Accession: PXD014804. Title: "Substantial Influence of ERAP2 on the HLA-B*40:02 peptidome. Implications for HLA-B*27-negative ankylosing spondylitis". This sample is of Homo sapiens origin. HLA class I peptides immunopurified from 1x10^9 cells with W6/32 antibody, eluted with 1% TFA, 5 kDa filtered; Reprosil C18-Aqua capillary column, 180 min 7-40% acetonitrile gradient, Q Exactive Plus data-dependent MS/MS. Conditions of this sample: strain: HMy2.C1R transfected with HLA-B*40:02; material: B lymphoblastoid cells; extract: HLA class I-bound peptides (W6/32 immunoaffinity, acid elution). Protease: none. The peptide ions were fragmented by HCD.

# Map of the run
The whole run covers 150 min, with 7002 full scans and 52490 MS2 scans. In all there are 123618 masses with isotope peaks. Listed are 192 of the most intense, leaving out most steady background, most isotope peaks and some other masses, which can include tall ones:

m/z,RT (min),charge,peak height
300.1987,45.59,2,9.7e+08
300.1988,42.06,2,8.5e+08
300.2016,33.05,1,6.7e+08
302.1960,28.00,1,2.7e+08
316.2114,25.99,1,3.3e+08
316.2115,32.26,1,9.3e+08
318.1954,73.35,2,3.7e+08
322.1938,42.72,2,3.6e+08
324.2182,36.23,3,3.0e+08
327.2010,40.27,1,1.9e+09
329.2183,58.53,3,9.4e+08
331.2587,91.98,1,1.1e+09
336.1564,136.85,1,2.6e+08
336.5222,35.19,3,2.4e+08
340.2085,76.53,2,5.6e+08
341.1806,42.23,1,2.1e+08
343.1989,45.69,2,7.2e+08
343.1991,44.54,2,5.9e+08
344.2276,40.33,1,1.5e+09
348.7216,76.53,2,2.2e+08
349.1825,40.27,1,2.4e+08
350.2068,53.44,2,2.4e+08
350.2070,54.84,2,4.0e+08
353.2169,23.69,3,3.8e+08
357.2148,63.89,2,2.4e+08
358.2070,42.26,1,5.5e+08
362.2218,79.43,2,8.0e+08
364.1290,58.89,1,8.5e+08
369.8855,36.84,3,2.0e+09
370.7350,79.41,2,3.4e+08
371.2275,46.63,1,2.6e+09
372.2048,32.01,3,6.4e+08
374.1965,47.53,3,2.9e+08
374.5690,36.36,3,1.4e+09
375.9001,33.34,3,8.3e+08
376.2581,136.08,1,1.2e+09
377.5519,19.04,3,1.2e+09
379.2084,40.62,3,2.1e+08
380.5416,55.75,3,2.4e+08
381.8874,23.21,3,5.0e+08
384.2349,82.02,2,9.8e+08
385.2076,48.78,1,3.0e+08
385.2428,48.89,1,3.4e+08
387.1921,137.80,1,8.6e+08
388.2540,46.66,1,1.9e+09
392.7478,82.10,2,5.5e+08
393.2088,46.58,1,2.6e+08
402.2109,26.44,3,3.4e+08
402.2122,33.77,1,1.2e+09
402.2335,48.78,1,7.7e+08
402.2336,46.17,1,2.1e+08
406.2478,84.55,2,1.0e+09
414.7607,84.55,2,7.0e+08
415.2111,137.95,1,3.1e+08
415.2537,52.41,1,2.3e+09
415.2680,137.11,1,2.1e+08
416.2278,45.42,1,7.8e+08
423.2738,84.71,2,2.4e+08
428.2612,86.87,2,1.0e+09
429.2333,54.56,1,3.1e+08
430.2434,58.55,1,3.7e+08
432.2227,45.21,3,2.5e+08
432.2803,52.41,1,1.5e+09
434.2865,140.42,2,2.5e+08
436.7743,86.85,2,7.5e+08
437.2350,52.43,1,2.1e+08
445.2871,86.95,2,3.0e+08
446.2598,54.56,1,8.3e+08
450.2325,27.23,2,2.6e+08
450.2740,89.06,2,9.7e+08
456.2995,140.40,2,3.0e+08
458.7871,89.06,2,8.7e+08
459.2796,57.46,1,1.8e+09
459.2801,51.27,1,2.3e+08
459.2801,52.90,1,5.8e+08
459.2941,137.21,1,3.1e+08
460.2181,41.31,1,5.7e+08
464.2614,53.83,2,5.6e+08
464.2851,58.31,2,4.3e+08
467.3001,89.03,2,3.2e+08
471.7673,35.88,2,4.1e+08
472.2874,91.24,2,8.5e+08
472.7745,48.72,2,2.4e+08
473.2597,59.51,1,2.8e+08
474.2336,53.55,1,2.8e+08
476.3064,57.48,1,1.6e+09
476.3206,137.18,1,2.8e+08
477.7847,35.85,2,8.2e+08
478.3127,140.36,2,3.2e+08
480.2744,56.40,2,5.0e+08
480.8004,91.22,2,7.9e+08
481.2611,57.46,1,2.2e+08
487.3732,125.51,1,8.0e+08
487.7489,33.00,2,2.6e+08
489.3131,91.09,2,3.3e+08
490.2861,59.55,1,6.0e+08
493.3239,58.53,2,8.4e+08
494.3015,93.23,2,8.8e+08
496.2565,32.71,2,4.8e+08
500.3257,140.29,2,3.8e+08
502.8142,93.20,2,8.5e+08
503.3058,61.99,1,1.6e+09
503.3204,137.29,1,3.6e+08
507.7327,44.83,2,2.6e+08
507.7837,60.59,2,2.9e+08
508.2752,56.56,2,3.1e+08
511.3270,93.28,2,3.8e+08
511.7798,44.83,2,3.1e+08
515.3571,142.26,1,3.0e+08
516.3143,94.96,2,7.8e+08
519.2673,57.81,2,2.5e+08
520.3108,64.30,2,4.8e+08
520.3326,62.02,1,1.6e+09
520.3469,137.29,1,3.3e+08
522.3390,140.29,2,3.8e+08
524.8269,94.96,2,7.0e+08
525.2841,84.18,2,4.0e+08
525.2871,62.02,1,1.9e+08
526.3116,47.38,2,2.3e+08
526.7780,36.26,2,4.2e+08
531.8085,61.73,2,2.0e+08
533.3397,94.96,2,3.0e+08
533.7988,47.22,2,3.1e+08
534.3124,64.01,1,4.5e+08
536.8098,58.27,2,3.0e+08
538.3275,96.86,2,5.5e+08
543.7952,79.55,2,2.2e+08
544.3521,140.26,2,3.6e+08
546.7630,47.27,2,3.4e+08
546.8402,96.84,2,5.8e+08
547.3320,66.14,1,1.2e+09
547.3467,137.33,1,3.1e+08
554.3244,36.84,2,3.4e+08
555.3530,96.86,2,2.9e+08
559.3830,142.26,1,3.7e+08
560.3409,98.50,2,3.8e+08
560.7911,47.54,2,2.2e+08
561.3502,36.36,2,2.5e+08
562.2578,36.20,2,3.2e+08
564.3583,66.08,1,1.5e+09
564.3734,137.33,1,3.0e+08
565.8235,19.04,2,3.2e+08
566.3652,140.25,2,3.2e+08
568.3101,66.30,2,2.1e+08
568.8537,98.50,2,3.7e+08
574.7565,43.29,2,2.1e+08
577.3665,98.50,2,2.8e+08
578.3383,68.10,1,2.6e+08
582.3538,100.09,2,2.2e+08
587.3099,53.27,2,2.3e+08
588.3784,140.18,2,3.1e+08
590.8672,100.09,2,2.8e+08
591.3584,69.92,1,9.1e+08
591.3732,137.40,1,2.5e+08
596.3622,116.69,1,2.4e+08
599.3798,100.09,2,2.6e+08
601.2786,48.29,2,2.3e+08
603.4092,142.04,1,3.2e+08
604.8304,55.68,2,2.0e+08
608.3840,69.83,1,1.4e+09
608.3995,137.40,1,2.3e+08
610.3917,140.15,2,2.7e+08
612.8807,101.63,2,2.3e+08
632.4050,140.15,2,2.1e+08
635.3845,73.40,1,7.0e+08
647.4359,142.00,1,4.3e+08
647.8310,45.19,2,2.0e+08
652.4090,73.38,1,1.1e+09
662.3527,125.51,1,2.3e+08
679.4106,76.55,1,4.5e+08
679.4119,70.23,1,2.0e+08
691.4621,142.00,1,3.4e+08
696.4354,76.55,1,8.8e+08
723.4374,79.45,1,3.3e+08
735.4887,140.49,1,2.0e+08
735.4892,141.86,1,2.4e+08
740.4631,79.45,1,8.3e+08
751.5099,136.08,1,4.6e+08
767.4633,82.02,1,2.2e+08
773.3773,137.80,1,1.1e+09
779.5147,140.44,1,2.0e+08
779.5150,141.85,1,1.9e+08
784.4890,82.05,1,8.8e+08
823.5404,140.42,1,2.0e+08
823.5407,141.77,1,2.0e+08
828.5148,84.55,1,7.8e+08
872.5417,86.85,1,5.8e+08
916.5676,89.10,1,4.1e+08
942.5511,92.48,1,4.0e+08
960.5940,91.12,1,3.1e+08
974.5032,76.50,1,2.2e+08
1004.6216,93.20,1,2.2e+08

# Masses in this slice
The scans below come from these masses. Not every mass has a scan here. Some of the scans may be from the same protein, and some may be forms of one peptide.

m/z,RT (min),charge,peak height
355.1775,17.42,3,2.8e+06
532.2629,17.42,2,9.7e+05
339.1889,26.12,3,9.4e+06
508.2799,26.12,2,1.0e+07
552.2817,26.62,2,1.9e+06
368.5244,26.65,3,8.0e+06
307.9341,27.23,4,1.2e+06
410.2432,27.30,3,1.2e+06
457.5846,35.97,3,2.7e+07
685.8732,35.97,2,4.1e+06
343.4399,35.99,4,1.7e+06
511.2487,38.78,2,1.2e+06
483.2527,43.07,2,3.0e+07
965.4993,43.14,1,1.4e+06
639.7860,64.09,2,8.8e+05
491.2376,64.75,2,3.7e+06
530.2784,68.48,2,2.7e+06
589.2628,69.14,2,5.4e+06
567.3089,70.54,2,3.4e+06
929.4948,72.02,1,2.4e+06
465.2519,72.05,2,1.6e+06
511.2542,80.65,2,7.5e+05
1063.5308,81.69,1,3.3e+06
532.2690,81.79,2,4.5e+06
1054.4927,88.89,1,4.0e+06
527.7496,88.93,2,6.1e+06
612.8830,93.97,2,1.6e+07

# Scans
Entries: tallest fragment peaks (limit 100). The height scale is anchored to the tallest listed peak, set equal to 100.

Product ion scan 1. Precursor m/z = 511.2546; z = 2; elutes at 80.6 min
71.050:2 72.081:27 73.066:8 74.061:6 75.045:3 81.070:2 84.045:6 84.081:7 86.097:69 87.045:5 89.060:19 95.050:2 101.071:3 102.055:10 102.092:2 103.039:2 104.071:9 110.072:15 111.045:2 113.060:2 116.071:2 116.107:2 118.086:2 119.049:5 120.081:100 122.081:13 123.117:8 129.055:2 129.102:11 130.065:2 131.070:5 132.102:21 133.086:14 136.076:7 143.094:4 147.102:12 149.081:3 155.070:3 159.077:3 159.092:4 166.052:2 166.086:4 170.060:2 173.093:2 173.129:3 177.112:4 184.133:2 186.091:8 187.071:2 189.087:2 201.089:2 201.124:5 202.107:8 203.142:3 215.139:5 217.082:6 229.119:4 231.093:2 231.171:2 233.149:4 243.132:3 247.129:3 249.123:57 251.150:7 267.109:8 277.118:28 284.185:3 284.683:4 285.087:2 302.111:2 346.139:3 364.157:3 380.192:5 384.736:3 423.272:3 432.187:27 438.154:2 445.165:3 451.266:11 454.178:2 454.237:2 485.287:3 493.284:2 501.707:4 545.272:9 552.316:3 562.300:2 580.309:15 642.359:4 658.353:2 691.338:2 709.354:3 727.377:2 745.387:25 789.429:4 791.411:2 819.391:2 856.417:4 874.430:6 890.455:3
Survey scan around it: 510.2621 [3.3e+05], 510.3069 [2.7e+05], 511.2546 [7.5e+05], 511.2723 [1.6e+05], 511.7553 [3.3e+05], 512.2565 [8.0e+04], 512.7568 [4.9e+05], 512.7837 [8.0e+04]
What each peak is: 132.102 = y1, 545.272 = y4, 658.353 = y5, 745.387 = y6, 874.430 = y7, 277.118 = b2, 243.132 = y2-H2O, 727.377 = y6-H2O, 856.417 = y7-H2O, 346.139 = b3-H2O, 249.123 = a2, 173.129 = int. SI-CO, 189.087 = int. ES-CO, 201.124 = int. SI, 217.082 = int. ES, 251.150 = int. IH, 84.045 = E-H2O immonium, 86.097 = L/I immonium, 102.055 = E immonium, 110.072 = H immonium, 120.081 = F immonium
Proposed sequence: FESIHFEL (prob. 0.65); or FESIIHEF (prob. 0.25)

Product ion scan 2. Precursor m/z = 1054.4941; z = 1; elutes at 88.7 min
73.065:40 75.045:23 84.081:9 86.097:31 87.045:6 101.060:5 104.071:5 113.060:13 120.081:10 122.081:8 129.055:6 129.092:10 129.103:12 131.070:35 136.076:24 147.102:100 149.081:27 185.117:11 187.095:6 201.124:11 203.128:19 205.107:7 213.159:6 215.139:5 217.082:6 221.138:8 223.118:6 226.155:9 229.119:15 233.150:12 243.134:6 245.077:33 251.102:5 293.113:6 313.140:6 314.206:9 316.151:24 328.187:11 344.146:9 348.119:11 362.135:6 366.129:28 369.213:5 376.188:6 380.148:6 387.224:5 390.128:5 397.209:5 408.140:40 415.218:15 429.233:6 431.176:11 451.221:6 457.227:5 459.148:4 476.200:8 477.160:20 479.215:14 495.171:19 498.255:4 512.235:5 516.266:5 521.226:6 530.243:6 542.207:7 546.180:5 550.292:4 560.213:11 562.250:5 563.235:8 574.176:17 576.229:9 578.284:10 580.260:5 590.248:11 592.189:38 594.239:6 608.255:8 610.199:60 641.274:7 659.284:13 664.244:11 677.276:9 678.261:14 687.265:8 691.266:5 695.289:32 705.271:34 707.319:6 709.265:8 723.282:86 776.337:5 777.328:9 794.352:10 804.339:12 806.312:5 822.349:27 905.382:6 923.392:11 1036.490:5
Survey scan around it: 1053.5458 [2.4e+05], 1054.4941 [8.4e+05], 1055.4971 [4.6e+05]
What each peak is: 233.150 = y2, 245.077 = b2, 408.140 = b3, 495.171 = b4, 610.199 = b5, 723.282 = b6, 822.349 = b7, 923.392 = b8, 215.139 = y2-H2O, 314.206 = y3-H2O, 477.160 = b4-H2O, 592.189 = b5-H2O, 705.271 = b6-H2O, 804.339 = b7-H2O, 905.382 = b8-H2O, 217.082 = a2, 380.148 = a3, 695.289 = a6, 794.352 = a7, 1036.490 = precursor-H2O, 316.151 = int. SDL, 328.187 = int. DLV, 348.119 = int. YSD-H2O, 366.129 = int. YSD, 415.218 = int. SDLV, 429.233 = int. DLVT, 479.215 = int. YSDL, 86.097 = L/I immonium, 136.076 = Y immonium
Proposed sequence: DEYSDLVTL (prob. 0.99)

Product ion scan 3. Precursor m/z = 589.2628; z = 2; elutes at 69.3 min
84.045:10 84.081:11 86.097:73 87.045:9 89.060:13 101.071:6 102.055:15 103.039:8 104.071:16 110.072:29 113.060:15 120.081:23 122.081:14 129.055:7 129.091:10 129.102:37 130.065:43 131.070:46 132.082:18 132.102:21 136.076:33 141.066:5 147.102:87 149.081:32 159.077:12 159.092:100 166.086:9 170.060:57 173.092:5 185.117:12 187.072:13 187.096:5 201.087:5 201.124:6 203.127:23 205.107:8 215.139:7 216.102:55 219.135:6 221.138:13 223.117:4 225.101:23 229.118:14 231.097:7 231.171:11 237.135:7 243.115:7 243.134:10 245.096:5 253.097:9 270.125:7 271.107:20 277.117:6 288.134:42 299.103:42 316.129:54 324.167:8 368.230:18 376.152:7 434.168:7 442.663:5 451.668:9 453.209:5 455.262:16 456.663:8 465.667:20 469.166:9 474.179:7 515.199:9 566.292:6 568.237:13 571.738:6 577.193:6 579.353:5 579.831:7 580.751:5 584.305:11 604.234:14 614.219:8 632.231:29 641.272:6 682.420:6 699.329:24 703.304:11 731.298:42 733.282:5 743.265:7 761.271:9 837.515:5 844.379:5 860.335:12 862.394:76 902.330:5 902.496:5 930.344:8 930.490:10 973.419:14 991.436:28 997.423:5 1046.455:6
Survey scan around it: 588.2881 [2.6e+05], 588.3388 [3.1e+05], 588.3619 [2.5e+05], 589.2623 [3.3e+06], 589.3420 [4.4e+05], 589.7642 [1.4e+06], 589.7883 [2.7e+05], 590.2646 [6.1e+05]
What each peak is: 132.102 = y1, 231.171 = y2, 368.230 = y3, 455.262 = y4, 584.305 = y5, 699.329 = y6, 862.394 = y7, 991.436 = y8, 316.129 = b2, 474.179 = b7 2+, 566.292 = y5-H2O, 844.379 = y7-H2O, 973.419 = y8-H2O, 288.134 = a2, 580.751 = precursor-NH3 2+, 324.167 = int. SHV, 453.209 = int. ESHV, 469.166 = int. DESH, 84.045 = E-H2O immonium, 86.097 = L/I immonium, 102.055 = E immonium, 110.072 = H immonium, 136.076 = Y immonium, 159.092 = W immonium
Proposed sequence: WEYDESHVI (prob. 0.99)

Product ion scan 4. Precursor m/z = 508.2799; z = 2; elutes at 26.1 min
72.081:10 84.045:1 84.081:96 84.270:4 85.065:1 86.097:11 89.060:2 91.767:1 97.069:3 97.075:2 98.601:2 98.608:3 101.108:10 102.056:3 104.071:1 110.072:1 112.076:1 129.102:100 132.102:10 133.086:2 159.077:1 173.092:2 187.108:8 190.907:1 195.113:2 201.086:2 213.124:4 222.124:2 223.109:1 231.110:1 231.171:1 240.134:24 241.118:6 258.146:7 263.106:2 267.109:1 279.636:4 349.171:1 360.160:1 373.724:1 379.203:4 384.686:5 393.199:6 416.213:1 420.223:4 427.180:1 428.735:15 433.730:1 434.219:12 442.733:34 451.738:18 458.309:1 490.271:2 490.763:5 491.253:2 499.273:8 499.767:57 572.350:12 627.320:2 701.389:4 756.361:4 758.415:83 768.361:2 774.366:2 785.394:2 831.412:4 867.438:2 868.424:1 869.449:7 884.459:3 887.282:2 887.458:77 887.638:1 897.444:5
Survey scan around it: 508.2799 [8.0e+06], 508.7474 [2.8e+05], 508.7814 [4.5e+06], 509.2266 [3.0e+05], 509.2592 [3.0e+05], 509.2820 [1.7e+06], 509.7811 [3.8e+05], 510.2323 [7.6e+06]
What each peak is: 132.102 = y1, 231.171 = y2, 458.309 = y4, 572.350 = y5, 701.389 = y6, 758.415 = y7, 887.458 = y8, 258.146 = b2, 785.394 = b7, 393.199 = b7 2+, 884.459 = b8, 442.733 = b8 2+, 869.449 = y8-H2O, 240.134 = b2-H2O, 241.118 = b2-NH3, 427.180 = b4-NH3, 349.171 = b6-NH3 2+, 768.361 = b7-NH3, 384.686 = b7-NH3 2+, 867.438 = b8-NH3, 433.730 = b8-H2O 2+, 434.219 = b8-NH3 2+, 101.108 = a1, 499.273 = precursor-H2O 2+, 499.767 = precursor-NH3 2+, 72.081 = V immonium, 84.045 = E-H2O immonium, 84.081 = K-NH3 immonium, 86.097 = L/I immonium, 102.056 = E immonium
Proposed sequence: KEGENRAVI (prob. 0.99)

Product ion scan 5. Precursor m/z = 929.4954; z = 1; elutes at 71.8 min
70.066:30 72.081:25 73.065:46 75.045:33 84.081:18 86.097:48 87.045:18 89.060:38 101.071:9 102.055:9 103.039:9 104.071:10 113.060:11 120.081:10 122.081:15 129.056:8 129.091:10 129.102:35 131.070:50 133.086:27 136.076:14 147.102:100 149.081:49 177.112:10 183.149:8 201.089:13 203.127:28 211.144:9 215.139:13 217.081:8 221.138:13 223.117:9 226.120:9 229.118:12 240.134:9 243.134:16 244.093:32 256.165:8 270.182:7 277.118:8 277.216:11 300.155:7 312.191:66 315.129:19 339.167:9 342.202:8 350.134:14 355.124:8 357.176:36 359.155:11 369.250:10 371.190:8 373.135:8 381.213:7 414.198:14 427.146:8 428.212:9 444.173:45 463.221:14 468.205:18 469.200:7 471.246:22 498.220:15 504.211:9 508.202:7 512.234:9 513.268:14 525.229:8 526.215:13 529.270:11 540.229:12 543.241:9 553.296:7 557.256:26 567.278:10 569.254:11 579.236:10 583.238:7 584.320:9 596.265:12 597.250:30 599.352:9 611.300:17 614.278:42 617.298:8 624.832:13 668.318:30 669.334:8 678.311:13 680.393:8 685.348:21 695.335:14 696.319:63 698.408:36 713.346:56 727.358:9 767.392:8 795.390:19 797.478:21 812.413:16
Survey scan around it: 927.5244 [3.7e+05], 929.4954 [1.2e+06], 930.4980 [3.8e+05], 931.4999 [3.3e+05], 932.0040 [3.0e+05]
What each peak is: 201.089 = b2, 315.129 = b3, 444.173 = b4, 557.256 = b5, 614.278 = b6, 713.346 = b7, 812.413 = b8, 427.146 = b4-NH3, 540.229 = b5-NH3, 596.265 = b6-H2O, 597.250 = b6-NH3, 695.335 = b7-H2O, 696.319 = b7-NH3, 795.390 = b8-NH3, 685.348 = a7, 256.165 = int. GVV, 270.182 = int. LGV, 300.155 = int. ELG, 339.167 = int. NEL-H2O, 355.124 = int. ENE-H2O, 357.176 = int. NEL, 369.250 = int. LGVV, 373.135 = int. ENE, 414.198 = int. NELG, 72.081 = V immonium, 86.097 = L/I immonium, 102.055 = E immonium
Proposed sequence: AENELGVVV (prob. 0.99)

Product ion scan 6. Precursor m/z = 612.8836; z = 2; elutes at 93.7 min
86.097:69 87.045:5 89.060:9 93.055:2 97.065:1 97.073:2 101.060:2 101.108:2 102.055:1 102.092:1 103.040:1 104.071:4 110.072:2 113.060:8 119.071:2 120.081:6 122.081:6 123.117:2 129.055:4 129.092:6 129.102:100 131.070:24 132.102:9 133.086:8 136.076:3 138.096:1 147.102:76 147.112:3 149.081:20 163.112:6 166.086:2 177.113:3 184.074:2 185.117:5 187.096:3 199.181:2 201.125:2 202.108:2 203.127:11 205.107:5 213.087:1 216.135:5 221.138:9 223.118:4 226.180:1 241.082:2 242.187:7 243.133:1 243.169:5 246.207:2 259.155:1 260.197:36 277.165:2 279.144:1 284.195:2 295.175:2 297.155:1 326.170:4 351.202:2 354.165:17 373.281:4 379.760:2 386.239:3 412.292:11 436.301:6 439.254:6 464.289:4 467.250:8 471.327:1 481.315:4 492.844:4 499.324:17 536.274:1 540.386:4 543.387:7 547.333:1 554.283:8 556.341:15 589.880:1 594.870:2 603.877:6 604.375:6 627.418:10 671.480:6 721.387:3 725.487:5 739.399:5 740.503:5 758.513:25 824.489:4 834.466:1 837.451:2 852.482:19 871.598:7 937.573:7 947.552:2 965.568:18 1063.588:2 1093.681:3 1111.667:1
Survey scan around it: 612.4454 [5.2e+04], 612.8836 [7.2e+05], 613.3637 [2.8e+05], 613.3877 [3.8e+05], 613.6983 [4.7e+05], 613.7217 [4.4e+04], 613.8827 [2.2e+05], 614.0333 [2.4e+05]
What each peak is: 132.102 = y1, 260.197 = y2, 373.281 = y3, 543.387 = y5, 671.480 = y6, 758.513 = y7, 379.760 = y7 2+, 871.598 = y8, 436.301 = y8 2+, 492.844 = y9 2+, 241.082 = b2, 354.165 = b3, 467.250 = b4, 554.283 = b5, 739.399 = b7, 852.482 = b8, 965.568 = b9, 547.333 = b10 2+, 242.187 = y2-H2O, 243.169 = y2-NH3, 740.503 = y7-H2O, 536.274 = b5-H2O, 721.387 = b7-H2O, 834.466 = b8-H2O, 947.552 = b9-H2O, 213.087 = a2, 326.170 = a3, 439.254 = a4, 824.489 = a8, 937.573 = a9, 603.877 = precursor-H2O 2+, 604.375 = precursor-NH3 2+, 284.195 = int. GLI, 386.239 = int. LSKG, 412.292 = int. KGLI, 86.097 = L/I immonium, 101.108 = K immonium, 102.055 = E immonium
Proposed sequence: [Gln->pyro-Glu]-QELLSKGLIKL (prob. 0.99)

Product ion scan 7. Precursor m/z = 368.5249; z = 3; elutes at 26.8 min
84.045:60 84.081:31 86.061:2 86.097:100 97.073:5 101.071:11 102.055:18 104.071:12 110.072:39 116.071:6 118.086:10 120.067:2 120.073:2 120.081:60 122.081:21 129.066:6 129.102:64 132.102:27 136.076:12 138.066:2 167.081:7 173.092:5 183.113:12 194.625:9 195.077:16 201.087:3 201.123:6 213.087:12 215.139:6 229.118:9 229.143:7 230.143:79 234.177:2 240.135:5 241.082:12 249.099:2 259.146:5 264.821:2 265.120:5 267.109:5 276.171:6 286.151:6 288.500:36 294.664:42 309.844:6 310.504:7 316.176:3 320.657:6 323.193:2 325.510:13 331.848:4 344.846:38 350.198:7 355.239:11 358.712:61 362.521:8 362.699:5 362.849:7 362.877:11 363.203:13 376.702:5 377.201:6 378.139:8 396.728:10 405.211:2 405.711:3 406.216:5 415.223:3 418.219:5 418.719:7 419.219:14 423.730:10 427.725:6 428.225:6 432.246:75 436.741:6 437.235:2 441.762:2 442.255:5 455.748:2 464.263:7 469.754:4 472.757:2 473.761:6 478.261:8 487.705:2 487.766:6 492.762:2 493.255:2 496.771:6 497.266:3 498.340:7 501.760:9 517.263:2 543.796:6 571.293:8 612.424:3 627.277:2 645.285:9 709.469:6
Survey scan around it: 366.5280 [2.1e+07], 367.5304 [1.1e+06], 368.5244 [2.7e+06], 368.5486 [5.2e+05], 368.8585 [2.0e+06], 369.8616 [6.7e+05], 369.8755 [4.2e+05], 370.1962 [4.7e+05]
What each peak is: 230.143 = y4 2+, 294.664 = y5 2+, 358.712 = y6 2+, 432.246 = y7 2+, 288.500 = y7 3+, 496.771 = y8 2+, 241.082 = b2, 645.285 = b5, 442.255 = y4-NH3, 571.293 = y5-NH3, 286.151 = y5-NH3 2+, 350.198 = y6-NH3 2+, 423.730 = y7-NH3 2+, 487.766 = y8-H2O 2+, 627.277 = b5-H2O, 84.045 = a1, 213.087 = a2, 362.521 = precursor-H2O 3+, 362.849 = precursor-NH3 3+, 405.211 = int. EFK, 84.081 = K-NH3 immonium, 101.071 = Q immonium, 102.055 = E immonium, 120.081 = F immonium
Proposed sequence: [Gln->pyro-Glu]-QEFKEGRRA (prob. 0.98)

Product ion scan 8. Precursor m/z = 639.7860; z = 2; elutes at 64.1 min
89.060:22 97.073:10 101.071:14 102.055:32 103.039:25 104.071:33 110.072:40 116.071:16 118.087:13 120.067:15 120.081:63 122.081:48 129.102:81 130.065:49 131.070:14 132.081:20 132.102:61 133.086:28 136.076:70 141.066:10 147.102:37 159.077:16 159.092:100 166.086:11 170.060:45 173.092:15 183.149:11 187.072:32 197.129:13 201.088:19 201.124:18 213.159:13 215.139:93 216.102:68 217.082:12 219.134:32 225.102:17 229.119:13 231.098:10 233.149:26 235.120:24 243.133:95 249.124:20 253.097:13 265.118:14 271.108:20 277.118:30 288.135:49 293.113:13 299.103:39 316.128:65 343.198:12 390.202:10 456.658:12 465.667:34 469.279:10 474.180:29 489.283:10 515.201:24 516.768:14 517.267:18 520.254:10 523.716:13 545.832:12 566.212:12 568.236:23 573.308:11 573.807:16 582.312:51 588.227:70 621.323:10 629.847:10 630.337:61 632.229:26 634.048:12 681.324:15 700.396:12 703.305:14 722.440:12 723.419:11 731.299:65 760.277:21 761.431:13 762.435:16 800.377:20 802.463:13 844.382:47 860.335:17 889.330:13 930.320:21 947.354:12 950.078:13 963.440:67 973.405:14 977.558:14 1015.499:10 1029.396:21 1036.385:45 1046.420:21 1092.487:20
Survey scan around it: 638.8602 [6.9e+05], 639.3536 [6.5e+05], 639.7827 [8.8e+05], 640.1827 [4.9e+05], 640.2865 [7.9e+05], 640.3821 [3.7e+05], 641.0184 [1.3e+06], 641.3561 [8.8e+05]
Relative to scan 3, this peptide measures about 101.05 Da heavier. Recurring here: scan 3's b2 and b7 2+. Shifted by that mass: scan 3's y1 to 233.149 (y2 here), y3 to 469.279 (y4 here), y6 to 800.377 (y7 here), y7 to 963.440 (y8 here), y8 to 1092.487 (y9 here).
What each peak is: 120.067 = y1, 233.149 = y2, 469.279 = y4, 800.377 = y7, 963.440 = y8, 1092.487 = y9, 316.128 = b2, 947.354 = b7, 474.180 = b7 2+, 1046.420 = b8, 523.716 = b8 2+, 102.055 = y1-H2O, 215.139 = y2-H2O, 288.135 = a2, 110.072 = H immonium, 136.076 = Y immonium, 159.092 = W immonium
Proposed sequence: WEYDESHVIT (prob. 0.99)

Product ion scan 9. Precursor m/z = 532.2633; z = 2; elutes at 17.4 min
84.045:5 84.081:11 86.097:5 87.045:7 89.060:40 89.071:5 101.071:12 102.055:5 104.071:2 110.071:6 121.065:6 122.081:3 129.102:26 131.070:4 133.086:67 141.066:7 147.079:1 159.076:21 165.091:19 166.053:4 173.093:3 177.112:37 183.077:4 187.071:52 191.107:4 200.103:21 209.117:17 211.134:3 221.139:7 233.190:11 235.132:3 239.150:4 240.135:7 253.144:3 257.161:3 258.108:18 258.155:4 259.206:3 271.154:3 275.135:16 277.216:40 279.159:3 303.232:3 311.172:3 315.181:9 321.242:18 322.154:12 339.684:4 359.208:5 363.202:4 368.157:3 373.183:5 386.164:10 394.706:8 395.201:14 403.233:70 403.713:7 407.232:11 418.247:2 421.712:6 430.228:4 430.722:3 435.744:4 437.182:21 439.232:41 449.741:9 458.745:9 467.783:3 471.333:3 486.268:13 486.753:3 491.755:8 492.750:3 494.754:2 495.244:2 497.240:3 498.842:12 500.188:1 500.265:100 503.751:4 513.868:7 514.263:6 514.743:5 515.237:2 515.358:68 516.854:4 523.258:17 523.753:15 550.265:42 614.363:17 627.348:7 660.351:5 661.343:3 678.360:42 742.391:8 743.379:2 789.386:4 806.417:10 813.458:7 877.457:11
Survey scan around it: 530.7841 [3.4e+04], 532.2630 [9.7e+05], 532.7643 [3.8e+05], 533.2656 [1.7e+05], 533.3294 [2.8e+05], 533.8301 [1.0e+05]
What each peak is: 166.053 = y1, 322.154 = y2, 437.182 = y3, 550.265 = y4, 678.360 = y5, 339.684 = y5 2+, 806.417 = y6, 403.713 = y6 2+, 877.457 = y7, 439.232 = y7 2+, 503.751 = y8 2+, 187.071 = b2, 258.108 = b3, 386.164 = b4, 514.263 = b5, 627.348 = b6, 449.741 = b8 2+, 258.155 = y2-CH4SO, 373.183 = y3-CH4SO, 614.363 = y5-CH4SO, 660.351 = y5-H2O, 789.386 = y6-NH3, 394.706 = y6-H2O 2+, 395.201 = y6-NH3 2+, 813.458 = y7-CH4SO, 407.232 = y7-CH4SO 2+, 430.228 = y7-H2O 2+, 430.722 = y7-NH3 2+, 495.244 = y8-NH3 2+, 368.157 = b4-H2O, 497.240 = b5-NH3, 159.076 = a2, 486.268 = a5, 500.265 = precursor-CH4SO 2+, 523.258 = precursor-H2O 2+, 523.753 = precursor-NH3 2+, 84.045 = E-H2O immonium, 84.081 = K-NH3 immonium, 86.097 = L/I immonium, 101.071 = Q immonium, 102.055 = E immonium
Proposed sequence: GEAQKIDRM[Oxidation] (prob. 0.99)

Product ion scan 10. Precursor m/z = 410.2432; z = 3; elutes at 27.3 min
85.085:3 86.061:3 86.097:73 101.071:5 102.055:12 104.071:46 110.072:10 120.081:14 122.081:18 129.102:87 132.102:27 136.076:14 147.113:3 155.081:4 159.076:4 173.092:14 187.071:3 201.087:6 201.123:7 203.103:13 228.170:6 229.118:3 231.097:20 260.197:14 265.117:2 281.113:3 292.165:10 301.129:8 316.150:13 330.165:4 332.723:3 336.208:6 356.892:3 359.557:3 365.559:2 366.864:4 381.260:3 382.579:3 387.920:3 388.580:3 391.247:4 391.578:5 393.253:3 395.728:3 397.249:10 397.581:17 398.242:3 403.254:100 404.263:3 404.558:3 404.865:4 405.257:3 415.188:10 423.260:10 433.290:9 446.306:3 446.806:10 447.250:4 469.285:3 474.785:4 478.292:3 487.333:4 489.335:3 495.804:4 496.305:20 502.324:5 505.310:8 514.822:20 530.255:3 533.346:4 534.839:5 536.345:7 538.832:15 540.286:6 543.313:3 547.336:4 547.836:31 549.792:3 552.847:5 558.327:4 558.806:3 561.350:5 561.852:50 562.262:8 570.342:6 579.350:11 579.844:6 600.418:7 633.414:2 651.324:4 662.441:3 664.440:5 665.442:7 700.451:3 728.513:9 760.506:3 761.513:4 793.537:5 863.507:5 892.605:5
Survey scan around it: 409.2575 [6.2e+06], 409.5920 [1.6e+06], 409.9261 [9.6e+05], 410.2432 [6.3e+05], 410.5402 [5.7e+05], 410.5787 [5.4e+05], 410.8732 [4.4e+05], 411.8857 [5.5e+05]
What each peak is: 132.102 = y1, 260.197 = y2, 487.333 = y4, 600.418 = y5, 728.513 = y6, 433.290 = y7 2+, 514.822 = y8 2+, 201.087 = b2, 570.342 = y9-H2O 2+, 173.092 = a2, 86.097 = L/I immonium, 102.055 = E immonium, 110.072 = H immonium, 136.076 = Y immonium
Proposed sequence: AEYHKLARKL (prob. 0.99)

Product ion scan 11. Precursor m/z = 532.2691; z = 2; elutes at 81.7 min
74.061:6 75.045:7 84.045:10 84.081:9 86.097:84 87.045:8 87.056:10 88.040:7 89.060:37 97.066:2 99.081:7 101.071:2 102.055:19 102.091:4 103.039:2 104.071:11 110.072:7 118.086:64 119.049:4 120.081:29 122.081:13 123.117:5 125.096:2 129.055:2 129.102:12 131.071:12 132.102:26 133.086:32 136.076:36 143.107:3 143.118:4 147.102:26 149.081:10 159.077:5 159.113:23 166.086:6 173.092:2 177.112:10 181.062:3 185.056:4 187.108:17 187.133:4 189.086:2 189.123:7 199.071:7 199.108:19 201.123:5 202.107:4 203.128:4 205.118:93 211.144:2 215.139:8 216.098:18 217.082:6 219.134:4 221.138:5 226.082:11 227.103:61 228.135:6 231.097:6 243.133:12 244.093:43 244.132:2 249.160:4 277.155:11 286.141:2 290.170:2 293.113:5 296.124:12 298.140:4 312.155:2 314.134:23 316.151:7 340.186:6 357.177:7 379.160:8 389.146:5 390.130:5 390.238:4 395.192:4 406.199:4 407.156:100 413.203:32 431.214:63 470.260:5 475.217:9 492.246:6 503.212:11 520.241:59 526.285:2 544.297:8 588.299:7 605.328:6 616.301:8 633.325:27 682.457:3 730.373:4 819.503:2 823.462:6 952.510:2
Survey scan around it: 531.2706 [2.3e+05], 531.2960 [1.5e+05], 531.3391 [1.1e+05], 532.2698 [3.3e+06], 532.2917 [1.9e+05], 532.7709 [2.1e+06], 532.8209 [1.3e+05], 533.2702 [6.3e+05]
What each peak is: 118.086 = y1, 205.118 = y2, 431.214 = y4, 544.297 = y5, 244.093 = b2, 407.156 = b3, 520.241 = b4, 633.325 = b5, 730.373 = b6, 187.108 = y2-H2O, 316.151 = y3-H2O, 413.203 = y4-H2O, 526.285 = y5-H2O, 226.082 = b2-H2O, 389.146 = b3-H2O, 390.130 = b3-NH3, 503.212 = b4-NH3, 616.301 = b5-NH3, 87.056 = a1, 216.098 = a2, 379.160 = a3, 492.246 = a4, 605.328 = a5, 189.086 = int. ES-CO, 199.071 = int. ES-H2O, 199.108 = int. PE-CO, 211.144 = int. LP, 217.082 = int. ES, 227.103 = int. PE, 249.160 = int. YL-CO, 277.155 = int. YL, 293.113 = int. EY, 296.124 = int. PES-H2O, 314.134 = int. PES, 340.186 = int. LPE, 390.238 = int. YLL, 406.199 = int. EYL, 84.045 = E-H2O immonium, 86.097 = L/I immonium, 102.055 = E immonium, 136.076 = Y immonium
Proposed sequence: NEYLLPESV (prob. 0.99)

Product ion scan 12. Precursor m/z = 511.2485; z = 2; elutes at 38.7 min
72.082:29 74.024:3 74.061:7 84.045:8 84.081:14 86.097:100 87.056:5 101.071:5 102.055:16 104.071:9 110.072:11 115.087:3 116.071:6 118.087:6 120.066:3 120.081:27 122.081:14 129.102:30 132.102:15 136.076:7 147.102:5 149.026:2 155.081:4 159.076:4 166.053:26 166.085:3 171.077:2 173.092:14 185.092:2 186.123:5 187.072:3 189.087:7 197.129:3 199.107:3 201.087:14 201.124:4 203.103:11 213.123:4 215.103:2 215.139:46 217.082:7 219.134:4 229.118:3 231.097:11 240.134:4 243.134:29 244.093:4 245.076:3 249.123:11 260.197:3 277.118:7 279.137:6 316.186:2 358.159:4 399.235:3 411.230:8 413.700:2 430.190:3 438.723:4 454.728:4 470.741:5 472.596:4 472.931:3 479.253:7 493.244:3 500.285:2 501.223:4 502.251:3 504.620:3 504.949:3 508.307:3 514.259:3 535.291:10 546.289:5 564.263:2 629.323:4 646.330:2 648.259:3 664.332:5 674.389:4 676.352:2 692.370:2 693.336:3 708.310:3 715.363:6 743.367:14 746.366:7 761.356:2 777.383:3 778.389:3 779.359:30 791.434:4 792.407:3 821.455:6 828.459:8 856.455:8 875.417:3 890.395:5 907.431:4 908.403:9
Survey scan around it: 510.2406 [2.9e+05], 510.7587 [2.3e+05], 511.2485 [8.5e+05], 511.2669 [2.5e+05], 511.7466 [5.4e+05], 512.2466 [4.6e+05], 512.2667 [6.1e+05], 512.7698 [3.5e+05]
What each peak is: 132.102 = y1, 279.137 = y2, 535.291 = y5, 664.332 = y6, 779.359 = y7, 908.403 = y8, 243.134 = b2, 358.159 = b3, 890.395 = b8, 715.363 = y7-CH4SO, 761.356 = y7-H2O, 215.139 = a2, 430.190 = int. DEGK, 84.045 = E-H2O immonium, 84.081 = K-NH3 immonium, 86.097 = L/I immonium, 102.055 = E immonium
Proposed sequence: LEDEGKAM[Oxidation]L (prob. 0.95)

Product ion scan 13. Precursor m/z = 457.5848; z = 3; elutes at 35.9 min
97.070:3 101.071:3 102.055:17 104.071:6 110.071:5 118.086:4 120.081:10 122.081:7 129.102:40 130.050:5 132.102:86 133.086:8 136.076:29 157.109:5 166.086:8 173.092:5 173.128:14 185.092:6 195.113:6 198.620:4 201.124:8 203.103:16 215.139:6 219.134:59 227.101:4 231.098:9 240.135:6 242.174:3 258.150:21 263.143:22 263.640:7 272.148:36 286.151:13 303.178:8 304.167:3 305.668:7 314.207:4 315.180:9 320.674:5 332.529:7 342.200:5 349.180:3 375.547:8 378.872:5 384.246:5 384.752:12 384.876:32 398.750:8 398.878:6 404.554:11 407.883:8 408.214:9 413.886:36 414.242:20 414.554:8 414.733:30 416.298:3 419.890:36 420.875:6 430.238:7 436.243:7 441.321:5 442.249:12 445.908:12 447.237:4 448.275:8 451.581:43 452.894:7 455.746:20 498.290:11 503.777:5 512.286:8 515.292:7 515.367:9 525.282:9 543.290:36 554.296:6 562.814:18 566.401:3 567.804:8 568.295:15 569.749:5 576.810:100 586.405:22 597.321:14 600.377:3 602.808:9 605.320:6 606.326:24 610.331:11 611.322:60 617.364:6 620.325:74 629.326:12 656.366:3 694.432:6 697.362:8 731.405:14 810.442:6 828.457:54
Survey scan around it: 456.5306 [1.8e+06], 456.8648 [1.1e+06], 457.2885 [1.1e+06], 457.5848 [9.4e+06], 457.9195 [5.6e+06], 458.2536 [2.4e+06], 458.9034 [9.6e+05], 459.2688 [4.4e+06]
What each peak is: 132.102 = y1, 219.134 = y2, 617.364 = y5, 731.405 = y6, 828.457 = y7, 414.733 = y7 2+, 286.151 = b2, 414.242 = b3, 543.290 = b4, 272.148 = b4 2+, 320.674 = b5 2+, 455.746 = b7 2+, 512.286 = b8 2+, 576.810 = b9 2+, 620.325 = b10 2+, 201.124 = y2-H2O, 810.442 = y7-H2O, 198.620 = b3-H2O 2+, 525.282 = b4-H2O, 263.143 = b4-H2O 2+, 447.237 = b7-NH3 2+, 503.777 = b8-NH3 2+, 567.804 = b9-H2O 2+, 568.295 = b9-NH3 2+, 611.322 = b10-H2O 2+, 515.292 = a4, 451.581 = precursor-H2O 3+, 227.101 = int. EP, 610.331 = int. PNRLE, 697.362 = int. PNRLES, 102.055 = E immonium
Proposed sequence: REKEPNRLESL (prob. 0.99)

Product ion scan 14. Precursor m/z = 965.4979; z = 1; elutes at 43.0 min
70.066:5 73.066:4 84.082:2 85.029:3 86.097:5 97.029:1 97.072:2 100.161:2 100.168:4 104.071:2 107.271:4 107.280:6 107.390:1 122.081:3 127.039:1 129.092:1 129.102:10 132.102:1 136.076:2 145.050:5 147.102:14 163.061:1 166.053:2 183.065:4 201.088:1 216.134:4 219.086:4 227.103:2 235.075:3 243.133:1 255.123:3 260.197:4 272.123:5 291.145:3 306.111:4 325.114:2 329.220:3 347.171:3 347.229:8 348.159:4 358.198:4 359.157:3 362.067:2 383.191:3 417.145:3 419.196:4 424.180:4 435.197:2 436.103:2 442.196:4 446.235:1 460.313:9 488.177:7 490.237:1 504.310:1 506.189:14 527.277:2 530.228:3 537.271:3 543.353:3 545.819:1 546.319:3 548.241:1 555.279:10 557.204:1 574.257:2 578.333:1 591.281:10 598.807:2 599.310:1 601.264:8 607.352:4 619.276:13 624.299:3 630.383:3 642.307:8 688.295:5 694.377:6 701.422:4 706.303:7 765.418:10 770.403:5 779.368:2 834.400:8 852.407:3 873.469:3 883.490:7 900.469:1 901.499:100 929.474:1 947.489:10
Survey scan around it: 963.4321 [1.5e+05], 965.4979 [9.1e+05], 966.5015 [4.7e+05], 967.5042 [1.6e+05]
What each peak is: 132.102 = y1, 260.197 = y2, 347.229 = y3, 460.313 = y4, 607.352 = y5, 694.377 = y6, 765.418 = y7, 201.088 = b2, 272.123 = b3, 359.157 = b4, 506.189 = b5, 619.276 = b6, 706.303 = b7, 834.400 = b8, 329.220 = y3-H2O, 543.353 = y5-CH4SO, 630.383 = y6-CH4SO, 701.422 = y7-CH4SO, 442.196 = b5-CH4SO, 488.177 = b5-H2O, 555.279 = b6-CH4SO, 601.264 = b6-H2O, 642.307 = b7-CH4SO, 688.295 = b7-H2O, 770.403 = b8-CH4SO, 591.281 = a6, 901.499 = precursor-CH4SO, 947.489 = precursor-H2O, 306.111 = int. ASM[Oxidation], 348.159 = int. SM[Oxidation]I, 419.196 = int. ASM[Oxidation]I, 84.082 = K-NH3 immonium, 86.097 = L/I immonium
Proposed sequence: AEASM[Oxidation]ISKL (prob. 0.99)

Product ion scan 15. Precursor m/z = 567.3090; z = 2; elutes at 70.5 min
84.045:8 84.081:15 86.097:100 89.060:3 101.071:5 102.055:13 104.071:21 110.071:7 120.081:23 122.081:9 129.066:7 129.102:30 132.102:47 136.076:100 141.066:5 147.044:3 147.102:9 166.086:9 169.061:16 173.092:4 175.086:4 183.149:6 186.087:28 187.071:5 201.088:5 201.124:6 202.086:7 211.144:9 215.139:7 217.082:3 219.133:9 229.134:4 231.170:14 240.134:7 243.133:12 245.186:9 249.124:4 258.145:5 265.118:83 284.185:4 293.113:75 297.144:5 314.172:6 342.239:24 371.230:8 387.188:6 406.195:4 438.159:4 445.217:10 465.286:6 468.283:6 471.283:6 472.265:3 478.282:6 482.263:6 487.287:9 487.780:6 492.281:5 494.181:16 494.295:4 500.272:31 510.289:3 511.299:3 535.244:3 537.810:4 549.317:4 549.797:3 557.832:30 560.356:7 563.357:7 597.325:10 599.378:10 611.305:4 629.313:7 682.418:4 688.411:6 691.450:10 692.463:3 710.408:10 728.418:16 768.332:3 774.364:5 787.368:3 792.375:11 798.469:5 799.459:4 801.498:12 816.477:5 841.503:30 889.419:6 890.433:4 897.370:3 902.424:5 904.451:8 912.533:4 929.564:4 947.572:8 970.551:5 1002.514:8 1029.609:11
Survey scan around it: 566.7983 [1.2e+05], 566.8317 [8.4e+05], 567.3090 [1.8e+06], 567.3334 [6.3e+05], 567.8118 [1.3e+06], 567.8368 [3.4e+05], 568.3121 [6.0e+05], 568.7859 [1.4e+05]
What each peak is: 132.102 = y1, 245.186 = y2, 342.239 = y3, 471.283 = y4, 599.378 = y5, 728.418 = y6, 841.503 = y7, 970.551 = y8, 293.113 = b2, 406.195 = b3, 535.244 = b4, 792.375 = b6, 889.419 = b7, 445.217 = b7 2+, 1002.514 = b8, 710.408 = y6-H2O, 774.364 = b6-H2O, 265.118 = a2, 183.149 = int. PL-CO, 211.144 = int. PL, 215.139 = int. EI-CO, 240.134 = int. EK-H2O, 243.133 = int. EI, 258.145 = int. EK, 371.230 = int. IEK, 387.188 = int. EKE, 468.283 = int. KEPL, 500.272 = int. EIEK, 84.045 = E-H2O immonium, 84.081 = K-NH3 immonium, 86.097 = L/I immonium, 102.055 = E immonium, 136.076 = Y immonium
Proposed sequence: YEIEKEPLL (prob. 0.99)

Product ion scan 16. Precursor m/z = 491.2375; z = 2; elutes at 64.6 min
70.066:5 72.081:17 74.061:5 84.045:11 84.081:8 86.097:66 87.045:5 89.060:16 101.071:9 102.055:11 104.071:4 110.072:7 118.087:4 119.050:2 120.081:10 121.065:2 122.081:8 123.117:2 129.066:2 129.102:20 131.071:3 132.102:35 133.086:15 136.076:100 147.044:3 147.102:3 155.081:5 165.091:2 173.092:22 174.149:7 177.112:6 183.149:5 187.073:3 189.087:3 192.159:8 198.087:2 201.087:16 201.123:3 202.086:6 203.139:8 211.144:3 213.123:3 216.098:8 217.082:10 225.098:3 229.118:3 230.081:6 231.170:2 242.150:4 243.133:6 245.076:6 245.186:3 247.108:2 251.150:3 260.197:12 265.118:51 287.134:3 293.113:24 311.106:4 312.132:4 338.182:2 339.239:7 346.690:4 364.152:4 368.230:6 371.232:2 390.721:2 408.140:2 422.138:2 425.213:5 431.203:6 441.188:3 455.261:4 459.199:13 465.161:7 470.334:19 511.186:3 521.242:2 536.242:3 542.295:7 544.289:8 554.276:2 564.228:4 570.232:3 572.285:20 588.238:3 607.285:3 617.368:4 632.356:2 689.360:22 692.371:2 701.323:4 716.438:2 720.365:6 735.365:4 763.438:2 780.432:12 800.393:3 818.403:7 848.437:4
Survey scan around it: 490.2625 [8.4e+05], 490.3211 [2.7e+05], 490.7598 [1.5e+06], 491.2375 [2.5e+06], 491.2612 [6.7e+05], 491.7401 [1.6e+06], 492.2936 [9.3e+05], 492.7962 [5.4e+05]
What each peak is: 118.087 = y1, 231.170 = y2, 368.230 = y3, 455.261 = y4, 542.295 = y5, 689.360 = y6, 818.403 = y7, 293.113 = b2, 800.393 = y7-H2O, 265.118 = a2, 312.132 = int. SSH, 338.182 = int. SHI, 364.152 = int. EFS, 425.213 = int. SSHI, 459.199 = int. FSSH, 72.081 = V immonium, 84.045 = E-H2O immonium, 86.097 = L/I immonium, 102.055 = E immonium, 110.072 = H immonium, 120.081 = F immonium, 136.076 = Y immonium
Proposed sequence: YEFSSHIV (prob. 0.99)

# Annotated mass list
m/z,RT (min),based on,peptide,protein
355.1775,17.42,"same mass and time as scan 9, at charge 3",GEAQKIDRM[Oxidation],CYTH1 (or a close relative)
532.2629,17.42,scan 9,GEAQKIDRM[Oxidation],CYTH1 (or a close relative)
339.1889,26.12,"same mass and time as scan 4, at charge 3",KEGENRAVI,ARPC2
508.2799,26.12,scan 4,KEGENRAVI,ARPC2
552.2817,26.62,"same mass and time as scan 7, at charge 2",[Gln->pyro-Glu]-QEFKEGRRA,ARPC2
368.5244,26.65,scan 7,[Gln->pyro-Glu]-QEFKEGRRA,ARPC2
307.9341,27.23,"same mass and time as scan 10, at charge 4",AEYHKLARKL,NDC80
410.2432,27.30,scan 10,AEYHKLARKL,NDC80
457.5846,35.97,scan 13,REKEPNRLESL,NDC80
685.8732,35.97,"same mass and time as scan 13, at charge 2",REKEPNRLESL,NDC80
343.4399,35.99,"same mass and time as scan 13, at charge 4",REKEPNRLESL,NDC80
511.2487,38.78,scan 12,LEDEGKAM[Oxidation]L,FAM184A
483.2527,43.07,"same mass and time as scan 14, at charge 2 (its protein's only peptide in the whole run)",AEASM[Oxidation]ISKL,CUL1 (rests on one peptide)
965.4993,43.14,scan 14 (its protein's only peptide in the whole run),AEASM[Oxidation]ISKL,CUL1 (rests on one peptide)
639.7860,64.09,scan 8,WEYDESHVIT,STYXL1
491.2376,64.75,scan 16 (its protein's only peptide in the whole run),YEFSSHIV,IKZF2 (or a close relative) (rests on one peptide)
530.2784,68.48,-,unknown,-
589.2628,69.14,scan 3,WEYDESHVI,STYXL1
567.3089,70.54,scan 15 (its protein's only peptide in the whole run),YEIEKEPLL,TMEM53 (rests on one peptide)
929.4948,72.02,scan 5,AENELGVVV,EXOSC1
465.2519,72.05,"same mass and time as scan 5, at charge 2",AENELGVVV,EXOSC1
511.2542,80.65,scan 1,FESIHFEL (uncertain),-
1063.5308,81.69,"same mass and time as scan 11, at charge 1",NEYLLPESV,STYXL1
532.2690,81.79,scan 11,NEYLLPESV,STYXL1
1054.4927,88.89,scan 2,DEYSDLVTL,IQGAP1
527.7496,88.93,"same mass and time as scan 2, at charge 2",DEYSDLVTL,IQGAP1
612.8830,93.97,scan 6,[Gln->pyro-Glu]-QELLSKGLIKL,RPS25

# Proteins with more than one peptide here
- Scans 3, 8 and 11: 3 peptides of Serine/threonine/tyrosine-interacting-like protein 1 (STYXL1, Q9Y6J8). These scans cover residues 40-49 and 58-66 of its 313 residues.
- Scans 4 and 7: 2 peptides of Actin-related protein 2/3 complex subunit 2 (ARPC2, O15144). These scans cover residues 136-144 and 183-191 of its 300 residues.
- Scans 10 and 13: 2 peptides of Kinetochore protein NDC80 homolog (NDC80, O14777). These scans cover residues 286-296 and 413-422 of its 642 residues.